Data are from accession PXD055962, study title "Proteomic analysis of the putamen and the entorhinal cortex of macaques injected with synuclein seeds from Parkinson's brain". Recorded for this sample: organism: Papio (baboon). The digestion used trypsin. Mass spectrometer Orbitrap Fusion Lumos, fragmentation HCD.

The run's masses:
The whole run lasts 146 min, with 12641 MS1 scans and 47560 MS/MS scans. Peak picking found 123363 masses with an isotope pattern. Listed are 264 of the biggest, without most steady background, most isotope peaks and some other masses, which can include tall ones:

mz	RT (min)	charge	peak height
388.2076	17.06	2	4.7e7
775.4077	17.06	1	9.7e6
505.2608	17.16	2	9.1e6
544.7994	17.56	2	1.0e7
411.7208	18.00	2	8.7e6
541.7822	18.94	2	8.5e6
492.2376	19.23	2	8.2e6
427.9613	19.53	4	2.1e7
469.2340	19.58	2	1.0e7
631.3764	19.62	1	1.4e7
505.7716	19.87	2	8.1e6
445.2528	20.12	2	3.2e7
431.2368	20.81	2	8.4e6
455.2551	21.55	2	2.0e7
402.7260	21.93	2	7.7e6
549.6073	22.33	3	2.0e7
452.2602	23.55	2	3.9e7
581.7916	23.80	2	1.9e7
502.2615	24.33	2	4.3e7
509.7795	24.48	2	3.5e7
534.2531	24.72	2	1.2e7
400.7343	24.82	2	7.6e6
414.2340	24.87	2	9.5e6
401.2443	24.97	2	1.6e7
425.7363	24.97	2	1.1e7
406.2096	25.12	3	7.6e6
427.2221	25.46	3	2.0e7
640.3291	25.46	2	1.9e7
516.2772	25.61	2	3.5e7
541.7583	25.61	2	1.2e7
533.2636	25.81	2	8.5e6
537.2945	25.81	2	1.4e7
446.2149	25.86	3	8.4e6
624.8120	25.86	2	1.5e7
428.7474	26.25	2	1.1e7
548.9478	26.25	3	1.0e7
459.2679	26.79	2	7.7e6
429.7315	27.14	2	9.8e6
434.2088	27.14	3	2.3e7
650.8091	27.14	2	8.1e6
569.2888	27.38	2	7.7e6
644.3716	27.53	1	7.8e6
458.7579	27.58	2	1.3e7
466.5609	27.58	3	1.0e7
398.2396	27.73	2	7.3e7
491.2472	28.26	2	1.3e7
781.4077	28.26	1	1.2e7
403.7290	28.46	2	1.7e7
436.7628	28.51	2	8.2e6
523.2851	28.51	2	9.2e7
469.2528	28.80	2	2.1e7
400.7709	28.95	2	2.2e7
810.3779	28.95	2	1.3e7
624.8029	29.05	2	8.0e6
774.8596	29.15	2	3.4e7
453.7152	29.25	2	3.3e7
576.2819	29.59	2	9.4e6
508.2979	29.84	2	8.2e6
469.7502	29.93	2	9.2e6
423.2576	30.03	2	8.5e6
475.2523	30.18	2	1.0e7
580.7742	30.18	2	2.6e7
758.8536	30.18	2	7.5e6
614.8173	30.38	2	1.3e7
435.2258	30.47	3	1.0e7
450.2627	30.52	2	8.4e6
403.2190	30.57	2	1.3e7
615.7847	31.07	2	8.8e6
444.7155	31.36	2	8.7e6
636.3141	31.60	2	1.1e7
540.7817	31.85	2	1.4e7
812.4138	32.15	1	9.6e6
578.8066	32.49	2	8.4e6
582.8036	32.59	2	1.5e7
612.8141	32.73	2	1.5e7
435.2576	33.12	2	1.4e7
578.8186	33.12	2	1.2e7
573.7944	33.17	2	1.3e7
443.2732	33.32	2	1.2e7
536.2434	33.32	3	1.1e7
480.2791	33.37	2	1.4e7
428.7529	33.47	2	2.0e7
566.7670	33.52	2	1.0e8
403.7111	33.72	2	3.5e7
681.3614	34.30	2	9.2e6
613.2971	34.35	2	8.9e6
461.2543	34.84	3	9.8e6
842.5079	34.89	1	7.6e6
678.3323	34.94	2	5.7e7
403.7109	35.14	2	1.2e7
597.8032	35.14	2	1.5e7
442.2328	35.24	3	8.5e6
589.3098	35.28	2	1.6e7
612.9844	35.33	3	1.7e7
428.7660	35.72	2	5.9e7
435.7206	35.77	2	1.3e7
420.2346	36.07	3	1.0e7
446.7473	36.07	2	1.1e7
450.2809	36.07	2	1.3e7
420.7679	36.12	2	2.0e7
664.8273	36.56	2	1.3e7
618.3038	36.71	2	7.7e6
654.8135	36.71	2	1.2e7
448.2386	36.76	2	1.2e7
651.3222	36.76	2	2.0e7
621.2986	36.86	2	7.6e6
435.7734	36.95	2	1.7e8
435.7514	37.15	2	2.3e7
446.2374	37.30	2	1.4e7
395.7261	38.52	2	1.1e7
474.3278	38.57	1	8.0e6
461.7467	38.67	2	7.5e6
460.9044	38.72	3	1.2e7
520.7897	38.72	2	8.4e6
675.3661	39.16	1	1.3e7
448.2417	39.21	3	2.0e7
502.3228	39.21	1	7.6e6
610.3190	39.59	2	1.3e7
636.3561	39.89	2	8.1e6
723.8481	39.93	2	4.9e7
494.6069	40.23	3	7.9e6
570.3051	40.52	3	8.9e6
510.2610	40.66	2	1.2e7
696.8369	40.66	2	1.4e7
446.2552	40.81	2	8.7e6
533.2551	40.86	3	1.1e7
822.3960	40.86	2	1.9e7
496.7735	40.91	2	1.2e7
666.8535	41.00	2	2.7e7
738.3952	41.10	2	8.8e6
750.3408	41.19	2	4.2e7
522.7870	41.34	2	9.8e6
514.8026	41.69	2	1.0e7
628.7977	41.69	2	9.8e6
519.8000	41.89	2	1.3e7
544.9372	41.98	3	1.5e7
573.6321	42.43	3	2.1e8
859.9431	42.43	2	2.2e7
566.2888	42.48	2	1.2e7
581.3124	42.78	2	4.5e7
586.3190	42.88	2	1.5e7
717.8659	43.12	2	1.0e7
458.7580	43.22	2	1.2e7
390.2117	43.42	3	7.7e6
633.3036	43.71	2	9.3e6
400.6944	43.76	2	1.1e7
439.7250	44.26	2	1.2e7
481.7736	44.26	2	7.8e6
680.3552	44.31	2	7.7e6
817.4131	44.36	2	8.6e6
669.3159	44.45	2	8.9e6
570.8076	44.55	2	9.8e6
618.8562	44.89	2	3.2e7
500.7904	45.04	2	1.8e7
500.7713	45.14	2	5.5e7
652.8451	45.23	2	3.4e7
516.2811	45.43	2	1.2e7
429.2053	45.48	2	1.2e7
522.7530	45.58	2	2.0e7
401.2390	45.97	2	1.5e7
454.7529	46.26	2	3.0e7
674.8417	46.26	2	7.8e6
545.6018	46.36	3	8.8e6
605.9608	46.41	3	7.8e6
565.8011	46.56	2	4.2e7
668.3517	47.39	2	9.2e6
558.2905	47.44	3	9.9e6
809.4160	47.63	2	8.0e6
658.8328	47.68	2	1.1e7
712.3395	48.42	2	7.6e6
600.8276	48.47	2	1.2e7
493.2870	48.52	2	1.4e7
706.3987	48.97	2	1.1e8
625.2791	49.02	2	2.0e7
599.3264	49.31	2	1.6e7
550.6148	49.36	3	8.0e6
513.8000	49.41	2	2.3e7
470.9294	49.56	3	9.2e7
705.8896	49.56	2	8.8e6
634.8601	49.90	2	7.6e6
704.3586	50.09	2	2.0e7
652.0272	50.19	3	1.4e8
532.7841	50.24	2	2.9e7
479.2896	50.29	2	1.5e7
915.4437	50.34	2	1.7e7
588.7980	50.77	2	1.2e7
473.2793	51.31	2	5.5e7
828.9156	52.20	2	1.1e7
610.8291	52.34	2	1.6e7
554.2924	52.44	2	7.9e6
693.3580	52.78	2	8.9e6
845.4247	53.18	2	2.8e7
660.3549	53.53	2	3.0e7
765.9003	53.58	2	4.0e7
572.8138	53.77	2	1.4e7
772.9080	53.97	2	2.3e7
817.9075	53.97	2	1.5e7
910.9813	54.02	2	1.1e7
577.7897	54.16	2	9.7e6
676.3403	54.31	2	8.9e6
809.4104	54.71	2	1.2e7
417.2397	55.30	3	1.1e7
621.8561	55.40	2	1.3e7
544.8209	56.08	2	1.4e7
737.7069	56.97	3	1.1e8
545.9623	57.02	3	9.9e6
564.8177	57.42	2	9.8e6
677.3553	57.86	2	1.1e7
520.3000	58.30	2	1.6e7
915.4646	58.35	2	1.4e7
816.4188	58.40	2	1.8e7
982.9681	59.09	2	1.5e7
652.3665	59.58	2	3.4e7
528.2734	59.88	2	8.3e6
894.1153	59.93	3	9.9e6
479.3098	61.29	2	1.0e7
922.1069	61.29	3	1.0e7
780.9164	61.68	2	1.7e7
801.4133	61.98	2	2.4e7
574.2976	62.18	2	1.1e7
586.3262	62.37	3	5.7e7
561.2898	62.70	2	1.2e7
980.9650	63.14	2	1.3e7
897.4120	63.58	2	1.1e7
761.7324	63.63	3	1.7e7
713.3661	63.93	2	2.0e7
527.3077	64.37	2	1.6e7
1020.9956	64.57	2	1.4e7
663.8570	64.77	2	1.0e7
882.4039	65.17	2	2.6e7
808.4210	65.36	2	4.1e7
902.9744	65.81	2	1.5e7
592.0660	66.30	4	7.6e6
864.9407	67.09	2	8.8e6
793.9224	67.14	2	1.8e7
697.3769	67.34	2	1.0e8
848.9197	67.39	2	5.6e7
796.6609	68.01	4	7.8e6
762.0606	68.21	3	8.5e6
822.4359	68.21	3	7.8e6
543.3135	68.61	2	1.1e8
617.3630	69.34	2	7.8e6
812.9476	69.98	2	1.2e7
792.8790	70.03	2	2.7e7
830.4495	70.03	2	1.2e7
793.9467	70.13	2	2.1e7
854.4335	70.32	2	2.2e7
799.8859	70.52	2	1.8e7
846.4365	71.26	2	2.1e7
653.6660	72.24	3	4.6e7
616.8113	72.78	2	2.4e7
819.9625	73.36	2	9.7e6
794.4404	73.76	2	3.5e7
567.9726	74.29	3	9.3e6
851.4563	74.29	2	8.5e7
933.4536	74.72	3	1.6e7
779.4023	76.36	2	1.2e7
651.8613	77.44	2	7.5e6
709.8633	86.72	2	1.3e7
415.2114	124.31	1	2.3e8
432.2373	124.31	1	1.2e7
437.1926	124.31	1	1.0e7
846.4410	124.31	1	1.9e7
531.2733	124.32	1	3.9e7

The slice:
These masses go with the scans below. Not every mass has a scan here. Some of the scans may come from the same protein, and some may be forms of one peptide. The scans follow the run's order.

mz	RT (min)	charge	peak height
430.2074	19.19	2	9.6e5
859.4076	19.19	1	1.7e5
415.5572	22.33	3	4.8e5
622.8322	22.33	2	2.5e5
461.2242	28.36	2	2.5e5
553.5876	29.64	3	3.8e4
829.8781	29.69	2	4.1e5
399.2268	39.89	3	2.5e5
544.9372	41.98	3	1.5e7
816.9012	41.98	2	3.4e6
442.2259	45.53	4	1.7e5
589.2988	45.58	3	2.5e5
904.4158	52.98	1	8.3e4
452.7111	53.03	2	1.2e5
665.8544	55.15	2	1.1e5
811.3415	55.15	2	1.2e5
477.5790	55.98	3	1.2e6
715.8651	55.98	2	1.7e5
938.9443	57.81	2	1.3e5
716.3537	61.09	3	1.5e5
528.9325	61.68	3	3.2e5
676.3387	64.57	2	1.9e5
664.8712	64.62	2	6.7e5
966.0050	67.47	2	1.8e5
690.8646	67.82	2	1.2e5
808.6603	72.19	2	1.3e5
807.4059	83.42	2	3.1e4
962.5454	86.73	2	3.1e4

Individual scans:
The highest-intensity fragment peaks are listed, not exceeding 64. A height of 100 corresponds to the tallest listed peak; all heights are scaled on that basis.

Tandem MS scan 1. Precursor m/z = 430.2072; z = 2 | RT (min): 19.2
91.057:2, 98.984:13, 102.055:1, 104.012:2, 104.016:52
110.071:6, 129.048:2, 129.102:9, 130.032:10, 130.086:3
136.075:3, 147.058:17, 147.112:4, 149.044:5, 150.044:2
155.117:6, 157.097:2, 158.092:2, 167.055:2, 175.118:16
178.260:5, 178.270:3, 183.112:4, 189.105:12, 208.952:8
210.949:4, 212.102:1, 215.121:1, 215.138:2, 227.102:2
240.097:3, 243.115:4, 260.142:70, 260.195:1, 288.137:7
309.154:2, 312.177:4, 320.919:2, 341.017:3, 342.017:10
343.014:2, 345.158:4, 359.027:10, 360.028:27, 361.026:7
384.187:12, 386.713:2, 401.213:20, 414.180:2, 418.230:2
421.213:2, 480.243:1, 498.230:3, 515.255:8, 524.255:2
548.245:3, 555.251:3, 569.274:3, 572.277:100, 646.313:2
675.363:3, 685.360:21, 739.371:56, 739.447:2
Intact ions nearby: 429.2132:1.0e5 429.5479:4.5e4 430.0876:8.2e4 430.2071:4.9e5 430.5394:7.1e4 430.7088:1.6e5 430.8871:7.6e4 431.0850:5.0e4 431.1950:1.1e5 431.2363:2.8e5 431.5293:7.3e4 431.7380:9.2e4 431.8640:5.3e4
Interpretation: C(pam)LGNPER
Certainty: 0.90
Alternative assignments: none close
Interpreted peaks: E immonium 102.055, a1 147.058, y1-NH3 158.092, y1 175.118, int NP 212.102, int PE 227.102, a2 260.142, b2 288.137, b3 345.158, y3-NH3 384.187, y3 401.213, y4-NH3 498.230, y4 515.255, y5-NH3 555.251, y5 572.277, y6 685.360

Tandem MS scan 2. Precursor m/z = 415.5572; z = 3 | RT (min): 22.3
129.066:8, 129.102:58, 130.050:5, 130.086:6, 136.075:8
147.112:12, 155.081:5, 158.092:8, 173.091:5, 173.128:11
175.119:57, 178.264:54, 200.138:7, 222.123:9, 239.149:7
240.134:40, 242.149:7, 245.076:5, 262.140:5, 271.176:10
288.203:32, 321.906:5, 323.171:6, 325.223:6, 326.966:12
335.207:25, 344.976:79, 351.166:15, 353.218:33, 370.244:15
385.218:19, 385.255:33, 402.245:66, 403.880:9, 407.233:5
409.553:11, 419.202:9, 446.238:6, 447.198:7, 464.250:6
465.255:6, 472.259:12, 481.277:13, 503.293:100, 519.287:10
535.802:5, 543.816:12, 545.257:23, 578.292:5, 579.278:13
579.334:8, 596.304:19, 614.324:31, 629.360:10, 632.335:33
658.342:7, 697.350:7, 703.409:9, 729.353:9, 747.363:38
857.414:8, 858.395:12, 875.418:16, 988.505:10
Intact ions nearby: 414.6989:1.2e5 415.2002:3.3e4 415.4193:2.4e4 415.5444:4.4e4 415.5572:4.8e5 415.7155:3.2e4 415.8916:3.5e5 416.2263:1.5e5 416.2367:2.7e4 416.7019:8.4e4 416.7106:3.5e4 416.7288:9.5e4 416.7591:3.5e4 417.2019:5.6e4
Interpretation: QKLQDETNLR
Certainty: 0.99
Alternative assignments: none close
Interpreted peaks: y1-NH3 158.092, y1 175.119, b2-H2O 239.149, b2-NH3 240.134, int LQ 242.149, int DE 245.076, y2-NH3 271.176, y2 288.203, b3-NH3 353.218, b3 370.244, y3-NH3 385.218, y3 402.245, parent-H2O(3+) 409.553, b4-NH3 481.277, y4 503.293, b5-NH3 596.304, y5-H2O 614.324, y5 632.335, y6-H2O 729.353, y6 747.363, y7-H2O 857.414, y7-NH3 858.395, y7 875.418, y8 988.505

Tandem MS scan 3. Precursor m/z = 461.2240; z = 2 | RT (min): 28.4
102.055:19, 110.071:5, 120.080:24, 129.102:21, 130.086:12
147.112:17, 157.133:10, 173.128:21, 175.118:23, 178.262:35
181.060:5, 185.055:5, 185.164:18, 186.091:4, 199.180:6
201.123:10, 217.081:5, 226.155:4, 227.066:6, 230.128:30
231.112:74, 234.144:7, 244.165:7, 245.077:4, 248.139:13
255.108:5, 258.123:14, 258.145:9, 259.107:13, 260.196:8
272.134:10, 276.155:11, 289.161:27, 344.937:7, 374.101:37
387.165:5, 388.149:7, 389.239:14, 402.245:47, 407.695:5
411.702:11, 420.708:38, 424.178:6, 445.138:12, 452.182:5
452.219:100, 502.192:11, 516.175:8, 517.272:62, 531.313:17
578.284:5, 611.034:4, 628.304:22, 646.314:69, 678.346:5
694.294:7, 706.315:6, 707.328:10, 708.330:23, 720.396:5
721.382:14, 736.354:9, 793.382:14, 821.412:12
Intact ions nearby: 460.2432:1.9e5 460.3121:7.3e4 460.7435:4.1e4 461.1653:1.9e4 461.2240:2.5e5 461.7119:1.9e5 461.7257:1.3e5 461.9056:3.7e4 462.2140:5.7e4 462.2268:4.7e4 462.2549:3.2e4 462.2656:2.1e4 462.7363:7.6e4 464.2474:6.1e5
Interpretation: QFEDLNR
Certainty: 0.99
Alternative assignments: none close
Interpreted peaks: E immonium 102.055, F immonium 120.080, y1 175.118, int ED-CO 217.081, int ED-H2O 227.066, int ED 245.077, a2 248.139, b2-H2O 258.123, b2-NH3 259.107, y2-NH3 272.134, y2 289.161, b3-H2O 387.165, b3-NH3 388.149, y3 402.245, parent-H2O(2+) 452.219, b4-H2O 502.192, y4 517.272, y5-H2O 628.304, y5 646.314, y6 793.382

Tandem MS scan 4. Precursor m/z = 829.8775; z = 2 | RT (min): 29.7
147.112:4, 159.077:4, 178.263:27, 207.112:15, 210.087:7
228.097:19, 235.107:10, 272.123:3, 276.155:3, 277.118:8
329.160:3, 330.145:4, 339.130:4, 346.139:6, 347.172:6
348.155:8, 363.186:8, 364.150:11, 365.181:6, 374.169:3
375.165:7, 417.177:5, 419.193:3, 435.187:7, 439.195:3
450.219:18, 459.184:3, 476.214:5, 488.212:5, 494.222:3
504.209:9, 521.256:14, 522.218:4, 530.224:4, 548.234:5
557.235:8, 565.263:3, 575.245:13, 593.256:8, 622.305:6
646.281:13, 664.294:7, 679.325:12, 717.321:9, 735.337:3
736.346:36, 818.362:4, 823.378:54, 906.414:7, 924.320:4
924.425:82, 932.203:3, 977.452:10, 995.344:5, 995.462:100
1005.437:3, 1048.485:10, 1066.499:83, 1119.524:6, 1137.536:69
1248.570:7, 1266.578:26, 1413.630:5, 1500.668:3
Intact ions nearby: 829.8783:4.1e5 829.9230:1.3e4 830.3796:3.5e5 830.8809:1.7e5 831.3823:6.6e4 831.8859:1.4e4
Interpretation: GTSFEAAATSGGTASSEK
Certainty: 0.99
Alternative assignments: none close
Interpreted peaks: y1 147.112, b2 159.077, int SF-CO 207.112, b3-H2O 228.097, int SF 235.107, int EAA 272.123, y2 276.155, int FE 277.118, int FEA-H2O 330.145, int SFE-H2O 346.139, int FEA 348.155, y3 363.186, int SFE 364.150, b4-H2O 375.165, int FEAA 419.193, int SFEA 435.187, y4 450.219, a5 494.222, b5-H2O 504.209, y5 521.256, b5 522.218, a6 565.263, b6-H2O 575.245, b6 593.256, y6 622.305, b7-H2O 646.281, b7 664.294, y7 679.325, b8-H2O 717.321, b8 735.337, y8 736.346, b9-H2O 818.362, y9 823.378, y10-H2O 906.414, y10 924.425, y11-H2O 977.452, y11 995.462, y12-H2O 1048.485, y12 1066.499, y13-H2O 1119.524, y13 1137.536, y14-H2O 1248.570, y14 1266.578, y16 1500.668

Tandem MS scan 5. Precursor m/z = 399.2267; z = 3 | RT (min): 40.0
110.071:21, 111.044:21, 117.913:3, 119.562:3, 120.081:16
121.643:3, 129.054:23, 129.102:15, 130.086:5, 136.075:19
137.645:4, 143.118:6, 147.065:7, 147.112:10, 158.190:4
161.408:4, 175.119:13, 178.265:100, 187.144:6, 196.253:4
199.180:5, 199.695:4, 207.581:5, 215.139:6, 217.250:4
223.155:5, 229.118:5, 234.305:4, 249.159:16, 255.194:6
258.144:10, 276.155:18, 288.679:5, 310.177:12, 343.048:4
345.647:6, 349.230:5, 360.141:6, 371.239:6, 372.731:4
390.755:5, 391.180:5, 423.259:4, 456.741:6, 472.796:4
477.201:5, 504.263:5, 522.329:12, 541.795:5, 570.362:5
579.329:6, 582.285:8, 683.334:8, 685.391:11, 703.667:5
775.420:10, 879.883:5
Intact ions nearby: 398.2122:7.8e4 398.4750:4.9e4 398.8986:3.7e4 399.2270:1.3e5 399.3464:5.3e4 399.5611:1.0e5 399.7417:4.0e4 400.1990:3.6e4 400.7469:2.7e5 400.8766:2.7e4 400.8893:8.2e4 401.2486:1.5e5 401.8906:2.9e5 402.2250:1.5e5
Interpretation: LGIHSALLDEK
Certainty: 0.99
Alternative assignments: none close
Interpreted peaks: H immonium 110.071, y1-H2O 129.102, y1-NH3 130.086, a2 143.118, y1 147.112, y2-H2O 258.144, y2 276.155, y3 391.180, y8(2+) 456.741, y4 504.263, y10(2+) 541.795, b6 579.329, y7 775.420

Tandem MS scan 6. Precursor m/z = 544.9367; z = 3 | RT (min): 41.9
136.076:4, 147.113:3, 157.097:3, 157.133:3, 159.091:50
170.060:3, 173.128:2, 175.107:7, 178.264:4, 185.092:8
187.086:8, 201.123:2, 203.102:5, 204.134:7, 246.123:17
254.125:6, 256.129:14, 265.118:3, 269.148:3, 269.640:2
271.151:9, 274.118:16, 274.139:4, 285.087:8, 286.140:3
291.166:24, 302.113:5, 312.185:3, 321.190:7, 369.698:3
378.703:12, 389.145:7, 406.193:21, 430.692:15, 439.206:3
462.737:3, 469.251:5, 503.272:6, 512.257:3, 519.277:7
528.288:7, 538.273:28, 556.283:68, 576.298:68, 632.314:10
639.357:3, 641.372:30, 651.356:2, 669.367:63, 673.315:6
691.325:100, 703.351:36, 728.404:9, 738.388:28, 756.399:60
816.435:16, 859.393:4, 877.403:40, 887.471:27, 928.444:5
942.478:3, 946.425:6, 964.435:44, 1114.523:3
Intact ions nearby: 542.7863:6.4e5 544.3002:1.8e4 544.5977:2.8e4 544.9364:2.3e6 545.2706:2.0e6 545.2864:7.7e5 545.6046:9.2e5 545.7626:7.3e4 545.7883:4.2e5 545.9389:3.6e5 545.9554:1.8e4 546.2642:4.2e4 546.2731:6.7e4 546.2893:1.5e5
Interpretation: NRPTSISWDGLDSGK
Certainty: 0.99
Alternative assignments: none close
Interpreted peaks: y1 147.113, W immonium 159.091, int SI-CO 173.128, int SI 201.123, y2 204.134, int SW-CO 246.123, b2-NH3 254.125, b5-H2O(2+) 269.640, b2 271.151, int SW 274.118, y3-NH3 274.139, int PTS 286.140, y3 291.166, int WD 302.113, b7-H2O(2+) 369.698, b7(2+) 378.703, int SWD 389.145, y4 406.193, y8-NH3(2+) 430.692, y8(2+) 439.206, b8-H2O(2+) 462.737, b4 469.251, y5 519.277, a5 528.288, b5-H2O 538.273, b5 556.283, y6 576.298, a6 641.372, b6-H2O 651.356, b6 669.367, y7-H2O 673.315, y7 691.325, a7 728.404, b7-H2O 738.388, b7 756.399, y8-H2O 859.393, y8 877.403, b8 942.478, y9-H2O 946.425, y9 964.435, b10 1114.523

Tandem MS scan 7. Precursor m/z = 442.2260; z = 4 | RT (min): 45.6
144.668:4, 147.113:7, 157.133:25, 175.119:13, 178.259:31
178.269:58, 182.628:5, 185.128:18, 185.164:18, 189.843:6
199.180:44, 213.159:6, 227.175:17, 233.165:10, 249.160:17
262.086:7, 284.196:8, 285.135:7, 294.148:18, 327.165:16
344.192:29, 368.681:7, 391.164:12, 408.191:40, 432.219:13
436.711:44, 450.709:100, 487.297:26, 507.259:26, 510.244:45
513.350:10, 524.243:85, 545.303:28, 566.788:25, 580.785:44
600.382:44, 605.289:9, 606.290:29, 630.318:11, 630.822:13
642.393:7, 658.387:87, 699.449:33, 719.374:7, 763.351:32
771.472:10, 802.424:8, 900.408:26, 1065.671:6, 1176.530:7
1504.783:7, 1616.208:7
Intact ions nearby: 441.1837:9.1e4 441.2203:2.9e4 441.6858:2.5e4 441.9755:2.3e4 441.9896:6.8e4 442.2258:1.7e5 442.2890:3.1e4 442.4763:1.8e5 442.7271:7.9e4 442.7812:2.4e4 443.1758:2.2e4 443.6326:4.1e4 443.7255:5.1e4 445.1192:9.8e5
Interpretation: YREWQHFLVVNM(ox)K
Certainty: 0.99
Alternative assignments: none close
Interpreted peaks: y1 147.113, y2 294.148, y3-CH4SO 344.192, y3-NH3 391.164, y3 408.191, b6(2+) 450.709, y4 507.259, b7(2+) 524.243, b8(2+) 580.785, b9(2+) 630.318, b9(2+)+i 630.822, b5 763.351, b6 900.408
Probably co-isolated: IILLAEGR (2+), giving y1 175.119, b2 227.175, y4 432.219, y5 545.303, y6 658.387, y7 771.472

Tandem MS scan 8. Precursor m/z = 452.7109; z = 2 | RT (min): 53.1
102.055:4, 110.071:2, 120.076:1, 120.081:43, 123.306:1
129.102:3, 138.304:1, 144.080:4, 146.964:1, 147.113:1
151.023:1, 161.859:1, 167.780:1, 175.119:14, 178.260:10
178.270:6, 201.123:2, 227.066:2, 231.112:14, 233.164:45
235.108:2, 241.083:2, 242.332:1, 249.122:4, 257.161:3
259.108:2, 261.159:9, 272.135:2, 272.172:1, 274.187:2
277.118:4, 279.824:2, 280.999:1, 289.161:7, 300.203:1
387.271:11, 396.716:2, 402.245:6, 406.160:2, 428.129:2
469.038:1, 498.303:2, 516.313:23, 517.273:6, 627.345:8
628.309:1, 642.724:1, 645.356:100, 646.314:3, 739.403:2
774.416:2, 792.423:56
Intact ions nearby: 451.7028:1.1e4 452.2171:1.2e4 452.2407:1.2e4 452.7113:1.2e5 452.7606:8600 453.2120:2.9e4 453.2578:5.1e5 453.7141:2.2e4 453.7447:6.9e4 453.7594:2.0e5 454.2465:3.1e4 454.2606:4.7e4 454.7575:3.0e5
Relative to scan 3, the neutral mass is about 17.03 Da lighter. Shared peaks include scan 3's y1, y2, y3, y4 and y5.
Interpretation: (pyro)-QFEDLNR
Certainty: 0.99
Alternative assignments: none close
Interpreted peaks: E immonium 102.055, F immonium 120.081, y1 175.119, a2 231.112, b2 259.108, y2-NH3 272.135, y2 289.161, y3 402.245, y4 517.273, y5-H2O 628.309, y5 646.314
Probably co-isolated: LFEELVR (2+), giving b2 261.159, y2 274.187, y3 387.271, y4 516.313, y5 645.356, y6 792.423

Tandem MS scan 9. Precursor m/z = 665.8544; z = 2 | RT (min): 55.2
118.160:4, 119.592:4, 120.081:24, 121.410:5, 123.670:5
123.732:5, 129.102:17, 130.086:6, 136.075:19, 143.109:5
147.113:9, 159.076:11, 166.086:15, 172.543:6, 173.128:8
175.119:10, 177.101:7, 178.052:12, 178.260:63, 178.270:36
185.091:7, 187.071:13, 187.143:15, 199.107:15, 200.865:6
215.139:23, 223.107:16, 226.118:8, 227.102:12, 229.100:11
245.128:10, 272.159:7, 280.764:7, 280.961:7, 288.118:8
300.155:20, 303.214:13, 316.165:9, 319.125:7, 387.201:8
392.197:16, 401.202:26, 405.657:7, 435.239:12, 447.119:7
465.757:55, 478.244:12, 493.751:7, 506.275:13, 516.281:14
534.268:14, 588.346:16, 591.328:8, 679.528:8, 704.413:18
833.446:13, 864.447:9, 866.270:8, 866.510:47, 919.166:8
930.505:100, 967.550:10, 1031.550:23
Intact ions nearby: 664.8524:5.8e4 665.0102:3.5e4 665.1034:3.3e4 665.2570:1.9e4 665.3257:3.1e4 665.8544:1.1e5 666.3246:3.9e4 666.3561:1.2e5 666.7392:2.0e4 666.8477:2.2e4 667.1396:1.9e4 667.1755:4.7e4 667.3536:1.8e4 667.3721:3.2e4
Interpretation: GEITPELLGVM(ox)R
Certainty: 0.99
Alternative assignments: none close
Interpreted peaks: a2 159.076, y1 175.119, b2 187.071, a3 272.159, b3 300.155, b4 401.202, y8(2+) 465.757, y4 478.244, y9(2+) 516.281, y5 591.328, y6 704.413, y7 833.446, y8-CH4SO 866.510, y8 930.505, y9-CH4SO 967.550, y9 1031.550

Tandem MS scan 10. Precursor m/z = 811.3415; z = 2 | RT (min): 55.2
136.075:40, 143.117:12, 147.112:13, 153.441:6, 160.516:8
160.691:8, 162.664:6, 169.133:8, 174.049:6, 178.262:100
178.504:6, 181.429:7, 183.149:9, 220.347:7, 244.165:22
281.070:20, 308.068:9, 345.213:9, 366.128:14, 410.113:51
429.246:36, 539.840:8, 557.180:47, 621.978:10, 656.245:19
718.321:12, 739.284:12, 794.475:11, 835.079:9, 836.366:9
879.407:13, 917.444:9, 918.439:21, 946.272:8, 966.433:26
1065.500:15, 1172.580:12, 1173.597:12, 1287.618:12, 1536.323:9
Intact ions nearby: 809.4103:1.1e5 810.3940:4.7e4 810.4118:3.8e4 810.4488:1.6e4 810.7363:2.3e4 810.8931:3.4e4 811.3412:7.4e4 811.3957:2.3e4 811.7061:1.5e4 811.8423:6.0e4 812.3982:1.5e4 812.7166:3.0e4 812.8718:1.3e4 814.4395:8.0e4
Interpretation: C(pyrocam)HEFVTFEC(cam)PGAGK
Certainty: 0.75
Alternative assignments: none close
Interpreted peaks: y1 147.112, b2 281.070, b3 410.113, y5 429.246, b4 557.180, b5 656.245, y7 718.321, b6-H2O 739.284, y9 966.433, y10 1065.500

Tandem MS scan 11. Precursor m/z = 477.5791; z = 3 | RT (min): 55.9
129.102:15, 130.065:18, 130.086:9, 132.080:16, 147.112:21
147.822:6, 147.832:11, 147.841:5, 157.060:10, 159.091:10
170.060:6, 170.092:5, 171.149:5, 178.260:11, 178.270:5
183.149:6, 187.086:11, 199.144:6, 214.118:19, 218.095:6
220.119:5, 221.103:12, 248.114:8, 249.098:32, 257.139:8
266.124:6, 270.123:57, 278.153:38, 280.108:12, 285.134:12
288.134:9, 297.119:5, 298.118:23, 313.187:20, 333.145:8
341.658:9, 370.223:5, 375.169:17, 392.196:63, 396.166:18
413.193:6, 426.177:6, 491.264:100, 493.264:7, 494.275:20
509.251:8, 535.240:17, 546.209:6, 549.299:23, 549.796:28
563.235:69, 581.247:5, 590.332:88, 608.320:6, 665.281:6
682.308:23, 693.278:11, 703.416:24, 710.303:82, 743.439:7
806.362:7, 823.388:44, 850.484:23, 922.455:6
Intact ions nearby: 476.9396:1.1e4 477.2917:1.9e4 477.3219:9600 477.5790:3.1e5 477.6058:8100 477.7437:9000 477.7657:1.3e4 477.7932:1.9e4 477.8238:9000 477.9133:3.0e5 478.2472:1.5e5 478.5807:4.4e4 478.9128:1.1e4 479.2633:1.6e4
Interpretation: EWQHFLVVNMK
Certainty: 0.99
Alternative assignments: none close
Interpreted peaks: y1-H2O 129.102, y1-NH3 130.086, y1 147.112, W immonium 159.091, int VV-CO 171.149, int VV 199.144, int VN 214.118, int HF-CO 257.139, int QH 266.124, y2 278.153, int HF 285.134, a2 288.134, b2-H2O 298.118, int VVN 313.187, y3-NH3 375.169, y3 392.196, int QHF 413.193, b3-H2O 426.177, y4 491.264, y8(2+) 494.275, y9-NH3(2+) 549.796, b4-H2O 563.235, b4 581.247, y5 590.332, y6 703.416, b5-H2O 710.303, b6-H2O 823.388, y7 850.484, b7-H2O 922.455

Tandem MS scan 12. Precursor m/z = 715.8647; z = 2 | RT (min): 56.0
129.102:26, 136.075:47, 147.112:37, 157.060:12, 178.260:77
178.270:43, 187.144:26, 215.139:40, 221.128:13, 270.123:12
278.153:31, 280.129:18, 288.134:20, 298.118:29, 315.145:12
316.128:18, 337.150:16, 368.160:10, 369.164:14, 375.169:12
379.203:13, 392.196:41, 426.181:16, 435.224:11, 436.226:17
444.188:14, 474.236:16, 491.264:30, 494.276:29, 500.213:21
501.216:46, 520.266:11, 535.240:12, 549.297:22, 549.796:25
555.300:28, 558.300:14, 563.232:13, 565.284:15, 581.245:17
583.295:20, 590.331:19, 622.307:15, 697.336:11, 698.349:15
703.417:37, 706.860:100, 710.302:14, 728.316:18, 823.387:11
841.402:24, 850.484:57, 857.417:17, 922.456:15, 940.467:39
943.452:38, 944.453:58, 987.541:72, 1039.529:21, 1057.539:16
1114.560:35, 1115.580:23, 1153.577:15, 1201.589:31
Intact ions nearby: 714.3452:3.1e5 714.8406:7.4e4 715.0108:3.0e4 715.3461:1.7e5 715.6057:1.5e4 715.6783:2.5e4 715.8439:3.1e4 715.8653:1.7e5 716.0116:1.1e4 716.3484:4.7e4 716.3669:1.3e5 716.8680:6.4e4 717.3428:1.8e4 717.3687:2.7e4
Same neutral mass as scan 11, in a different charge state and at about the same time. Shared peaks include that scan's y1, y2, y3, y4, y5, y6, y7 and y8(2+).
Interpretation: EWQHFLVVNMK
Certainty: 0.99
Alternative assignments: none close
Interpreted peaks: y1-H2O 129.102, y1 147.112, y2 278.153, a2 288.134, b2-H2O 298.118, int WQ 315.145, b2 316.128, y3-NH3 375.169, y3 392.196, b3-H2O 426.181, b3 444.188, y4-NH3 474.236, y4 491.264, y8(2+) 494.276, b8(2+) 520.266, y9-NH3(2+) 549.796, y9(2+) 558.300, b4-H2O 563.232, b4 581.245, y5 590.331, y6 703.417, parent-H2O(2+) 706.860, b5-H2O 710.302, b5 728.316, b6-H2O 823.387, b6 841.402, y7 850.484, b7-H2O 922.456, b7 940.467, y8 987.541, b8 1039.529, b9 1153.577

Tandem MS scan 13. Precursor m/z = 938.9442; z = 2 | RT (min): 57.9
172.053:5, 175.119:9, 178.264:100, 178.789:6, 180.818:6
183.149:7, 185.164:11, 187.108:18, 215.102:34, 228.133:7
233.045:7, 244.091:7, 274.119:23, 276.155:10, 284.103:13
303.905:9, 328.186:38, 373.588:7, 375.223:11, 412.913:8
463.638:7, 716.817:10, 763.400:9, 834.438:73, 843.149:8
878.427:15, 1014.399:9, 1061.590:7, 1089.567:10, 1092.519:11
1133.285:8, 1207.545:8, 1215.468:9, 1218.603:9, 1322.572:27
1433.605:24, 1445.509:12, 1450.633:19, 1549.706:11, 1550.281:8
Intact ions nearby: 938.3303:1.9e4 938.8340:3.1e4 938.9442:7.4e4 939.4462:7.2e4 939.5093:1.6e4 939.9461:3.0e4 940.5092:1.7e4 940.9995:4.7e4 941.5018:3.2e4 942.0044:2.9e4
Interpretation: DVIVQDDDVDC(pam)TLVEK
Certainty: 0.70
Alternative assignments: none close
Interpreted peaks: a2 187.108, b2 215.102, y2 276.155, b3 328.186, y3 375.223, y12-H2O(2+) 716.817, y6 763.400, y7 878.427, y9 1092.519, y10 1207.545, y11 1322.572, y12-NH3 1433.605, y12 1450.633, y13 1549.706

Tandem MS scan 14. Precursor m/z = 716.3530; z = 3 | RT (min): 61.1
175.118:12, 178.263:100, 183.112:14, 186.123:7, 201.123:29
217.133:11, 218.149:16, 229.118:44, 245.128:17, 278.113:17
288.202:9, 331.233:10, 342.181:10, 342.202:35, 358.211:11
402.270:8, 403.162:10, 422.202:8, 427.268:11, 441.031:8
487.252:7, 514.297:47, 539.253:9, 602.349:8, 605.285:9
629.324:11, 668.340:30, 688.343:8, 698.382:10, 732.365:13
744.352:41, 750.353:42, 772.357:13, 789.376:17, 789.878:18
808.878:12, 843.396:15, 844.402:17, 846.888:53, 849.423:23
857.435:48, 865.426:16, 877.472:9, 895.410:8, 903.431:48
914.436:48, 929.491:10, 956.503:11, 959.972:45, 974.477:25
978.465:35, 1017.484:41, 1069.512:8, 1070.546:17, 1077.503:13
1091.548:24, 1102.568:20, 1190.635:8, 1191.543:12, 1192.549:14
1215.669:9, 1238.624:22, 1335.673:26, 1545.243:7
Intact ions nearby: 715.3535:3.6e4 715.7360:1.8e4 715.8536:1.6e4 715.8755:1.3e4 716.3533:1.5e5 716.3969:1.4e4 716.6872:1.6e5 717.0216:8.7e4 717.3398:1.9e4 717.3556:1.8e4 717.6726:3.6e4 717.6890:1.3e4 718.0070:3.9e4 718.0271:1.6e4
Interpretation: LHGVSDYAAYNVLDDPELR
Certainty: 0.99
Alternative assignments: none close
Interpreted peaks: y1 175.118, y2 288.202, b8(2+) 422.202, y4 514.297, b10(2+) 539.253, y5 629.324, y12(2+) 688.343, y6 744.352, b7 772.357, b8 843.396, y7 857.435, b9 914.436, y8 956.503, y18(2+) 1017.484, y9 1070.546, b10 1077.503, b11 1191.543, b11+i 1192.549

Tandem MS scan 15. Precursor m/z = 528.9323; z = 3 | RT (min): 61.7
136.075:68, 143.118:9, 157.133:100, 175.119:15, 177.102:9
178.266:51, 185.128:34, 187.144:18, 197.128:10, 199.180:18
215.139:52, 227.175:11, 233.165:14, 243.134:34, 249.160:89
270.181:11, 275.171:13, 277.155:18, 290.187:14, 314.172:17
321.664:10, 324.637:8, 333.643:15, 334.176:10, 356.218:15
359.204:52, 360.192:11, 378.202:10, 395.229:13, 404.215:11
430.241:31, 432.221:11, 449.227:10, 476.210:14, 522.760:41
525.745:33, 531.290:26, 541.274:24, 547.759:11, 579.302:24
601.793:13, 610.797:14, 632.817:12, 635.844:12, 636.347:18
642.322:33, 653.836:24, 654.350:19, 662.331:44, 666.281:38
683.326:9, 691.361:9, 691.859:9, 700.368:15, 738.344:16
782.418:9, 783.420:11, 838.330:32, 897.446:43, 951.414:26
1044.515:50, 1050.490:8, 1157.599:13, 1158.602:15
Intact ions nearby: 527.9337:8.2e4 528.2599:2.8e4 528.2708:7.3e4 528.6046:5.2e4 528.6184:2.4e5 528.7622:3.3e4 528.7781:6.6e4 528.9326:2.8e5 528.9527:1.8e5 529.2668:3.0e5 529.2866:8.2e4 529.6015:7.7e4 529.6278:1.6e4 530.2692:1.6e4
Interpretation: LYTLVLTDPDAPSR and an aluminium ion in place of three protons (+23.958 Da), position not fixed by the fragments
Certainty: 0.90
Alternative assignments: none close
Interpreted peaks: Y immonium 136.075, y1 175.119, a2 249.160, b2 277.155, y6(2+) 321.664, y3 359.204, b3-H2O 360.192, b3 378.202, y4 430.241, y10(2+) 547.759, y6 642.322

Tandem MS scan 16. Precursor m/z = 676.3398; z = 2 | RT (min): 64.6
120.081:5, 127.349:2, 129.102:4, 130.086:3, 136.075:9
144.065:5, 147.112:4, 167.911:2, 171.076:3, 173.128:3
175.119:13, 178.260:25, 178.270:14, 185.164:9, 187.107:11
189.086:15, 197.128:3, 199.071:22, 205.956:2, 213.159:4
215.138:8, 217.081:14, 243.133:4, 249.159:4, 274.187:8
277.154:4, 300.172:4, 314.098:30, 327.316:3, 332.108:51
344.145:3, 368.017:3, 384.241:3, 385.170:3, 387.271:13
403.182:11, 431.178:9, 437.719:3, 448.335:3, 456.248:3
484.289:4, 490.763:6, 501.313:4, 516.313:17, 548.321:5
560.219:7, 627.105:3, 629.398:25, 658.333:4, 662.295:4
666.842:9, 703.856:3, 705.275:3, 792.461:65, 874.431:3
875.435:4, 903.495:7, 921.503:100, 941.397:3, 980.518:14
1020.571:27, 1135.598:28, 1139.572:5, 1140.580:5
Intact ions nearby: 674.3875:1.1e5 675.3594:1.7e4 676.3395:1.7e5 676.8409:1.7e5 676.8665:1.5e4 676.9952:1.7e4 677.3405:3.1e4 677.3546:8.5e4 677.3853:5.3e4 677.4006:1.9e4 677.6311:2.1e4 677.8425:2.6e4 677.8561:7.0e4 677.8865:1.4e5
Interpretation: DTDVEYLEIVR
Certainty: 0.99
Alternative assignments: none close
Interpreted peaks: Y immonium 136.075, y1 175.119, int IV-CO 185.164, a2 189.086, b2-H2O 199.071, int IV 213.159, int LE-CO 215.138, b2 217.081, int LE 243.133, int YL-CO 249.159, y2 274.187, int YL 277.154, b3-H2O 314.098, b3 332.108, int DVE 344.145, y3 387.271, a4 403.182, b4 431.178, y4 516.313, b5 560.219, y5 629.398, b6-H2O 705.275, y6 792.461, y7-H2O 903.495, y7 921.503, y8 1020.571, y9 1135.598

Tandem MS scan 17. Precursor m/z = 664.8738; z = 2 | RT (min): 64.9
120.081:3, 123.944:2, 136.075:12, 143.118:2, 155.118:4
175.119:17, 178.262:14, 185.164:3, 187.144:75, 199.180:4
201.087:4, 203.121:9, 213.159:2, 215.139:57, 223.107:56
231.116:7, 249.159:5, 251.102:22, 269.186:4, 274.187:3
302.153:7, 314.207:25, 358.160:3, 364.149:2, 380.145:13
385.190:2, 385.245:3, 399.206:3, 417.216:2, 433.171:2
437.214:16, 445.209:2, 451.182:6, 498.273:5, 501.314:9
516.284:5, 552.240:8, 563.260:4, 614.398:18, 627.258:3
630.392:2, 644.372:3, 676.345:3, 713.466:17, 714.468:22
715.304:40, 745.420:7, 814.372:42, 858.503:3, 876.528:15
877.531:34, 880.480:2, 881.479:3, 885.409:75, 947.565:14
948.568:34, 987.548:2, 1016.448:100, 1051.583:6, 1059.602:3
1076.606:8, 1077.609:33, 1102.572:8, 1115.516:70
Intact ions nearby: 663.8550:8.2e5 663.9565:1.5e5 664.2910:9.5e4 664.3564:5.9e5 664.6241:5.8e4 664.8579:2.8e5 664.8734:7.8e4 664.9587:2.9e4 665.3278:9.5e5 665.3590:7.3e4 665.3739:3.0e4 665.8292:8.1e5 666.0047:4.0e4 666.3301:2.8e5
Interpretation: LLDELTLEGVAR
Certainty: 0.90
Alternative assignments: none close
Interpreted peaks: y1 175.119, a2 199.180, a3 314.207, y6 644.372, y7 745.420, y8 858.503, y9 987.548, y10 1102.572
Probably co-isolated: SYEAYVLNIVR (2+), giving b2 251.102, y2 274.187, b3 380.145, b4 451.182, y4 501.314, y5 614.398, y6 713.466, y7 876.528, y8 947.565, y9 1076.606

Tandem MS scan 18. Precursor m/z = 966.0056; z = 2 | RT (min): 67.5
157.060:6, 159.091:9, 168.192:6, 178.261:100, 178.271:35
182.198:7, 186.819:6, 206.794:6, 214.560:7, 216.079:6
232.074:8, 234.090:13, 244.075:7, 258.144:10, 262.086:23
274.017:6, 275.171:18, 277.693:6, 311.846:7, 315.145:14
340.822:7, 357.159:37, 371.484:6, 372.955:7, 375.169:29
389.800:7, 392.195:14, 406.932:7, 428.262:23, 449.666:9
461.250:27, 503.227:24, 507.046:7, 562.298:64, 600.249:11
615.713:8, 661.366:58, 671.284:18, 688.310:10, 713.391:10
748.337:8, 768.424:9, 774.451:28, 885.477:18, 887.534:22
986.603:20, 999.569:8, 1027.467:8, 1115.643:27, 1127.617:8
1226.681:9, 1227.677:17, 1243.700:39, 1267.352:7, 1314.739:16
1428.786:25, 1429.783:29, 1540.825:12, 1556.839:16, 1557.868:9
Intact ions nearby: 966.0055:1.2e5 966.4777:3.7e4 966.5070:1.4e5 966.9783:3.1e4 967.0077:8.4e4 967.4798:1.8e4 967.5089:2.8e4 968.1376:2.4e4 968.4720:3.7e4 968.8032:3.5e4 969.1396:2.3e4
Interpretation: C(pam)SLQNAQEVLIVTWQK
Certainty: 0.75
Alternative assignments: none close
Interpreted peaks: W immonium 159.091, a2 234.090, b2-H2O 244.075, y2-NH3 258.144, b2 262.086, y2 275.171, int WQ 315.145, b3-H2O 357.159, b3 375.169, y3 461.250, b4 503.227, y4 562.298, b5-NH3 600.249, y5 661.366, b6-NH3 671.284, b6 688.310, y6 774.451, y7 887.534, y8 986.603, y9 1115.643, y10-NH3 1226.681, y10 1243.700, y11 1314.739, y12 1428.786, y12+i 1429.783, y13 1556.839

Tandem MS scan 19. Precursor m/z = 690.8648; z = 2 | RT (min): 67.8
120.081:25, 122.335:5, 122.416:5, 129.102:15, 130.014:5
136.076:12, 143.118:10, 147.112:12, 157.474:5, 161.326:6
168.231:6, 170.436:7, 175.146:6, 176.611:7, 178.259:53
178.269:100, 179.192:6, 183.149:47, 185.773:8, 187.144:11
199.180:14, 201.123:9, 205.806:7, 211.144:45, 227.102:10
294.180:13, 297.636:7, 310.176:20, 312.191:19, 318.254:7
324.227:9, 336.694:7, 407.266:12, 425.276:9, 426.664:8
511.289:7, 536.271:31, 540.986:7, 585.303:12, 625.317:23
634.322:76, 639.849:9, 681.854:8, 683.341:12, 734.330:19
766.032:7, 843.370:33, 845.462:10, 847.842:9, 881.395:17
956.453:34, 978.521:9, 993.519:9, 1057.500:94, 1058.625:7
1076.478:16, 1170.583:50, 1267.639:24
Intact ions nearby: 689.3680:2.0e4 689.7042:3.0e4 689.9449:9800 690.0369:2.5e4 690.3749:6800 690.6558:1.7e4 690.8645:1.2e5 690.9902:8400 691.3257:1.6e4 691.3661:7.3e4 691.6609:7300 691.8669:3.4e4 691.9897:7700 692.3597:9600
Interpretation: IPLTIC(cam)FPEYK
Certainty: 0.99
Alternative assignments: none close
Interpreted peaks: F immonium 120.081, y1-H2O 129.102, Y immonium 136.076, y1 147.112, a2 183.149, b2 211.144, int PE 227.102, int PLT-H2O 294.180, y2 310.176, int PLT 312.191, b3 324.227, b4-H2O 407.266, b4 425.276, y4 536.271, int PLTIC(cam) 585.303, y10-H2O(2+) 625.317, y10(2+) 634.322, parent-H2O(2+) 681.854, y5 683.341, y6 843.370, b7 845.462, y7 956.453, y8 1057.500, y9 1170.583, y10 1267.639

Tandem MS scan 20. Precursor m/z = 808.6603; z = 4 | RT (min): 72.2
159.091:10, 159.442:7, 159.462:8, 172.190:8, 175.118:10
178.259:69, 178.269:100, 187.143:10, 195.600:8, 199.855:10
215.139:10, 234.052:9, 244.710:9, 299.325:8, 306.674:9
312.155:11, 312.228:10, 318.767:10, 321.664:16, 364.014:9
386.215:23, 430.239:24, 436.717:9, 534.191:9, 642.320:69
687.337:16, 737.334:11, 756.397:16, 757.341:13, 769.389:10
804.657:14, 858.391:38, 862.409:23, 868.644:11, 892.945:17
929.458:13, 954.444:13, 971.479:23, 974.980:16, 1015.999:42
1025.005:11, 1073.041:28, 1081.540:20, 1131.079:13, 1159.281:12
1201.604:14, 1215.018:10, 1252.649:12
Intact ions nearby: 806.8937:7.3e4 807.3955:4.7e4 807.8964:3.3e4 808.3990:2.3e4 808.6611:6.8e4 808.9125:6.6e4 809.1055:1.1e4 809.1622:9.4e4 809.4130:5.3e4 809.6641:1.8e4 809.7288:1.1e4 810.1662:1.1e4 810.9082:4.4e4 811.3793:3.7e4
Interpretation: NRPTSISWDGLDSGK(cam)LYTLVLTDPDAPSR
Certainty: 0.30
Alternative assignments: none close
Interpreted peaks: W immonium 159.091, y1 175.118, int TL-CO 187.143, int TL 215.139, y6(2+) 321.664, y4 430.239, y6 642.320, b7 756.397, y7 757.341, y8 858.391, b16(2+) 892.945, y9-NH3 954.444, y9 971.479, b18-H2O(2+) 1015.999, b18(2+) 1025.005, b19-NH3(2+) 1073.041, b19(2+) 1081.540, b20(2+) 1131.079

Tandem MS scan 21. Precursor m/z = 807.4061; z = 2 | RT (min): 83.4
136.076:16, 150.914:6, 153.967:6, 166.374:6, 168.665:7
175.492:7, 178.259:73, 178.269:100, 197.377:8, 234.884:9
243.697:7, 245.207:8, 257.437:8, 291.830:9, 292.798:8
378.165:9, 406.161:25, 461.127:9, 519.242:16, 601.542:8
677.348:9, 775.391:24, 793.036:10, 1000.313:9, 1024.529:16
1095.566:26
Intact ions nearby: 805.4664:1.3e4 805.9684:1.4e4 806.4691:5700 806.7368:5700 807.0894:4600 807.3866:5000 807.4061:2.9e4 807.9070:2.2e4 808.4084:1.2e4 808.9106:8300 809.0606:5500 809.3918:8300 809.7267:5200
Interpretation: (ac)-AEYLASIFGTEKDK
Certainty: 0.90
Alternative assignments: none close
Interpreted peaks: Y immonium 136.076, a3 378.165, b3 406.161, b4 519.242, y6 677.348, y9 1024.529, y10 1095.566

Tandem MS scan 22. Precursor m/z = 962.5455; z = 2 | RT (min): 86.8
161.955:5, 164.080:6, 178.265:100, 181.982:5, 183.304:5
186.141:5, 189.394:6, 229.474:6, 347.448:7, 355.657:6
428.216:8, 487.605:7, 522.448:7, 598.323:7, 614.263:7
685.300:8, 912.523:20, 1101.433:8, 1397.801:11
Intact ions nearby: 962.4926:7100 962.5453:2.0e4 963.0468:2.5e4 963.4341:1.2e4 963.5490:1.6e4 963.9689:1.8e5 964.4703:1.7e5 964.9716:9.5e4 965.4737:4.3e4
Interpretation: DIQAVATSLLPLTQANLR
Certainty: 0.60
Alternative assignments: none close
Interpreted peaks: b4 428.216, b6 598.323, y8 912.523, y13 1397.801

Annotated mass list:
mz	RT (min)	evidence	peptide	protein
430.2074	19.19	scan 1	C(pam)LGNPER	ATP6V1A
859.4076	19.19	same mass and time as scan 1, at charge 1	C(pam)LGNPER	ATP6V1A
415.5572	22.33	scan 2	QKLQDETNLR	GFAP
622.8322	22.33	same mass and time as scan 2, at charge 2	QKLQDETNLR	GFAP
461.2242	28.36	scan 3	QFEDLNR	GNAZ
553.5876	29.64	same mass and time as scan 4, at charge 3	GTSFEAAATSGGTASSEK	ETFA
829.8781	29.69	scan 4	GTSFEAAATSGGTASSEK	ETFA
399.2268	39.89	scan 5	LGIHSALLDEK	GLRX5
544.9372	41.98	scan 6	NRPTSISWDGLDSGK	PEBP1
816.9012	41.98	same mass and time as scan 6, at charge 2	NRPTSISWDGLDSGK	PEBP1
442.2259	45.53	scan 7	YREWQHFLVVNM(ox)K	PEBP1
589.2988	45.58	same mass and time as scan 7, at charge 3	YREWQHFLVVNM(ox)K	PEBP1
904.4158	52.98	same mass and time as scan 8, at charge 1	(pyro)-QFEDLNR	GNAZ
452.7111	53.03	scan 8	(pyro)-QFEDLNR	GNAZ
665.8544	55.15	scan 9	GEITPELLGVM(ox)R	GNAZ
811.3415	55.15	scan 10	C(pyrocam)HEFVTFEC(cam)PGAGK (uncertain)	PRKCG, if the peptide is right
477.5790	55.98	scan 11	EWQHFLVVNMK	PEBP1
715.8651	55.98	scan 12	EWQHFLVVNMK	PEBP1
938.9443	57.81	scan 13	DVIVQDDDVDC(pam)TLVEK (uncertain)	PRKCG, if the peptide is right
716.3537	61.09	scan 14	LHGVSDYAAYNVLDDPELR	GLRX5
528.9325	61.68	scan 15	LYTLVLTDPDAPSR plus an aluminium ion in place of three protons (+23.958 Da), site not determined	PEBP1
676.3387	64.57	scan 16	DTDVEYLEIVR	LGI1
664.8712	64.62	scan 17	LLDELTLEGVAR	SIRT2
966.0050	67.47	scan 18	C(pam)SLQNAQEVLIVTWQK (uncertain)	CD200, if the peptide is right
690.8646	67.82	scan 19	IPLTIC(cam)FPEYK	GNAZ
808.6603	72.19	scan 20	NRPTSISWDGLDSGK(cam)LYTLVLTDPDAPSR (only a guess)	PEBP1, if the peptide is right
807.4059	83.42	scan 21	(ac)-AEYLASIFGTEKDK	U2AF1
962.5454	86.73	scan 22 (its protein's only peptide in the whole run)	DIQAVATSLLPLTQANLR (uncertain)	SHFL, if the peptide is right (rests on one peptide)

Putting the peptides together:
- Scans 3, 8, 9 and 19: 3 peptides of Guanine nucleotide-binding protein G(z) subunit alpha (GNAZ, A0A096NRB0, Papio anubis). These scans cover residues 118-129, 282-292 and 307-313 of its 355 residues.
- Scans 5 and 14: 2 peptides of Glutaredoxin-related protein 5, mitochondrial (GLRX5, A0A096NJL4, Papio anubis). These scans cover residues 79-97 and 141-151 of its 157 residues.
- Scans 6, 7, 11, 12 and 15: 4 peptides of Phosphatidylethanolamine-binding protein 1 (PEBP1, A0A2I3LVY0, Papio anubis). These scans cover residues 48-76 and 81-93 of its 187 residues. Scan 20 may belong here too.